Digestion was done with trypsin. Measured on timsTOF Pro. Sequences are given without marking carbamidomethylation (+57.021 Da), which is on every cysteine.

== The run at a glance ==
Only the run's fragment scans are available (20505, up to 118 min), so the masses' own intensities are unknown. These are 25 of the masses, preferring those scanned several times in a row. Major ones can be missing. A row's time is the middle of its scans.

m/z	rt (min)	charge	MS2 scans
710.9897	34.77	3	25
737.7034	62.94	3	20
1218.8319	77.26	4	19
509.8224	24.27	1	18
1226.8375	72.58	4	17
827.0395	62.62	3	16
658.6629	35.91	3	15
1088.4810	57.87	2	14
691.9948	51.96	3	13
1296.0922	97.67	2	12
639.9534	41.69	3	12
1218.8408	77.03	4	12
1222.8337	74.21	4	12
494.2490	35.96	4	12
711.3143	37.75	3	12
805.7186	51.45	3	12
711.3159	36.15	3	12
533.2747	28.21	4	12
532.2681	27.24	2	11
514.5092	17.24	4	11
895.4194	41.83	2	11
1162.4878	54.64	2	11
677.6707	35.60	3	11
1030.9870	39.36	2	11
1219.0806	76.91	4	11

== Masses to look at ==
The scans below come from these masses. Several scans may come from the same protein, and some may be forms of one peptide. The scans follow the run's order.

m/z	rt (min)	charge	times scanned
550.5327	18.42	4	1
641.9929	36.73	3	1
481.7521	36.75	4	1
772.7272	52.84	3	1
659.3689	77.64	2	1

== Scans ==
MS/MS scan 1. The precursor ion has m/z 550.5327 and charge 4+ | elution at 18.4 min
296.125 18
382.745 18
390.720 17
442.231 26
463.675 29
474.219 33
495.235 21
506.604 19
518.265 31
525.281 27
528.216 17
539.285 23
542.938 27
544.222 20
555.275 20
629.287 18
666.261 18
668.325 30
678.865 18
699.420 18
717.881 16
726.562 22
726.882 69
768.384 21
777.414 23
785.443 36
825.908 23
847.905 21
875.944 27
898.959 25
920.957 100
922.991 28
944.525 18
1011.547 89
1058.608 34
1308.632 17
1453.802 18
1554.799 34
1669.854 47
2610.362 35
Best candidate: TASVTADTPSEKPESSKPAAPK
Confidence: low
Alternative assignments: none in contention
What each peak is:
mz,ion
442.231,b5-H2O+
717.881,y14-H2O++
726.882,y14++
777.414,y15++
785.443,y8+
825.908,y16-H2O++
920.957,y18++
1011.547,y10+

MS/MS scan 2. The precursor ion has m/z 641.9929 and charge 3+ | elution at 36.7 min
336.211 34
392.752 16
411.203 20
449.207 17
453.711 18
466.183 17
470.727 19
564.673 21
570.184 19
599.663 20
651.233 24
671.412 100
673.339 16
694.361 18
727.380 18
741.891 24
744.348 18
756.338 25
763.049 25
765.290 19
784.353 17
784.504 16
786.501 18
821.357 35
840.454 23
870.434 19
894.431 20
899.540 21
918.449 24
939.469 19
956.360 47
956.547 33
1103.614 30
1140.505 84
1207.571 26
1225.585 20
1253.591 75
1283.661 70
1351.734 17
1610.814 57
Best candidate: LAEGAHNQFGDLPTVARK
Confidence: high
Alternative assignments: none in contention
What each peak is:
mz,ion
336.211,y6++
392.752,y7++
411.203,b8++
671.412,y6+
741.891,y13++
784.504,y7+
870.434,y16++
899.540,y8+
956.547,y9+
1103.614,y10+
1140.505,b11+
1225.585,a12+
1253.591,b12+
1610.814,y15+

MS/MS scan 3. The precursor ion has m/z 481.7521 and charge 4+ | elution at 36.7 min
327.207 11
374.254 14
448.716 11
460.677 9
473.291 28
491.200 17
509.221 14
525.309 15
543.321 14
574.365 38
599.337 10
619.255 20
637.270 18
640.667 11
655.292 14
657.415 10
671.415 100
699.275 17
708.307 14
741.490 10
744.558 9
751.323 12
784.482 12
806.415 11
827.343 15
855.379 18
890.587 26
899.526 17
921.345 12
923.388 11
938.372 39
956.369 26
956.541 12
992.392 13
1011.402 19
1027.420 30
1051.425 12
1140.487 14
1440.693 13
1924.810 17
Same neutral mass as scan 2, at another charge and at about the same time. Recurring here: that scan's b11+, y6+, y8+ and y9+.
Best candidate: LAEGAHNQFGDLPTVARK
Confidence: high
Alternative assignments: none in contention
What each peak is:
mz,ion
327.207,y6-H2O++
374.254,y3+
525.309,int. PTVAR
574.365,y5+
671.415,y6+
899.526,y8+
956.541,y9+
1140.487,b11+

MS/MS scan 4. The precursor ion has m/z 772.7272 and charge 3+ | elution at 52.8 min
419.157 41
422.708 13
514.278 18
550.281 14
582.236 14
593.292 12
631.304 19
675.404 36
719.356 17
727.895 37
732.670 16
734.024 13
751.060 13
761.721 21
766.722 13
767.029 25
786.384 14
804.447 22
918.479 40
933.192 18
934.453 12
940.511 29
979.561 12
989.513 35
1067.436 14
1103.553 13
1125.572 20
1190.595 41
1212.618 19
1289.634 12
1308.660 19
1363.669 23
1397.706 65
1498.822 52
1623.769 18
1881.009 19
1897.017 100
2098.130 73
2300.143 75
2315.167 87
Best candidate: AM(+15.99)EAPIRQIVSNAGGEGSVVVSK selected as M+1
Confidence: moderate
Alternative assignments: AM(+15.99)EAPIRQ(+0.98)IVSNAGGEGSVVVSK (very low)
What each peak is (best match):
mz,ion
419.157,b4+
675.404,y7+
719.356,b14-NH3++
751.060,parent-CH4SO+++
766.722,parent-NH3+++
804.447,y8+
918.479,y10+
940.511,y19-NH3++
989.513,y11+
1103.553,y12+
1190.595,y13+
1212.618,b11+
1289.634,y14+
1308.660,b12-H2O+
1397.706,b13+
1623.769,b16-NH3+
1897.017,y19+
2315.167,parent+

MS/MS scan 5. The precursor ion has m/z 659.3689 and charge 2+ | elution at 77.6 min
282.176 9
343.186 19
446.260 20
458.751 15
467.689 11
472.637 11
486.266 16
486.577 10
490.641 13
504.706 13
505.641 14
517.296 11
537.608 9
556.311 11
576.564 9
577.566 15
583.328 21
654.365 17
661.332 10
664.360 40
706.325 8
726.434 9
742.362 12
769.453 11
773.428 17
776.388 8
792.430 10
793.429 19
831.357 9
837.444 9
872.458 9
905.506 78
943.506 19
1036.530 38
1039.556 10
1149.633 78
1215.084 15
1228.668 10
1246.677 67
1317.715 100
Best candidate: APLMLQFAALDK
Confidence: very high
Alternative assignments: none in contention
What each peak is:
mz,ion
282.176,b3+
446.260,y4+
517.296,y5+
583.328,int. PLMLQ
654.365,b6+
664.360,y6+
792.430,y7+
872.458,b8+
905.506,y8+
943.506,b9+
1036.530,y9+
1039.556,b10-NH3+
1149.633,y10+
1228.668,y11-H2O+
1246.677,y11+
1317.715,parent+

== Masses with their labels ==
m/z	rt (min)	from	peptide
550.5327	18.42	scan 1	TASVTADTPSEKPESSKPAAPK (uncertain)
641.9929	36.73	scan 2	LAEGAHNQFGDLPTVARK
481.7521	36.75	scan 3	LAEGAHNQFGDLPTVARK
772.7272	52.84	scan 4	AM(+15.99)EAPIRQIVSNAGGEGSVVVSK selected as M+1 (uncertain)
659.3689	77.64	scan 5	APLMLQFAALDK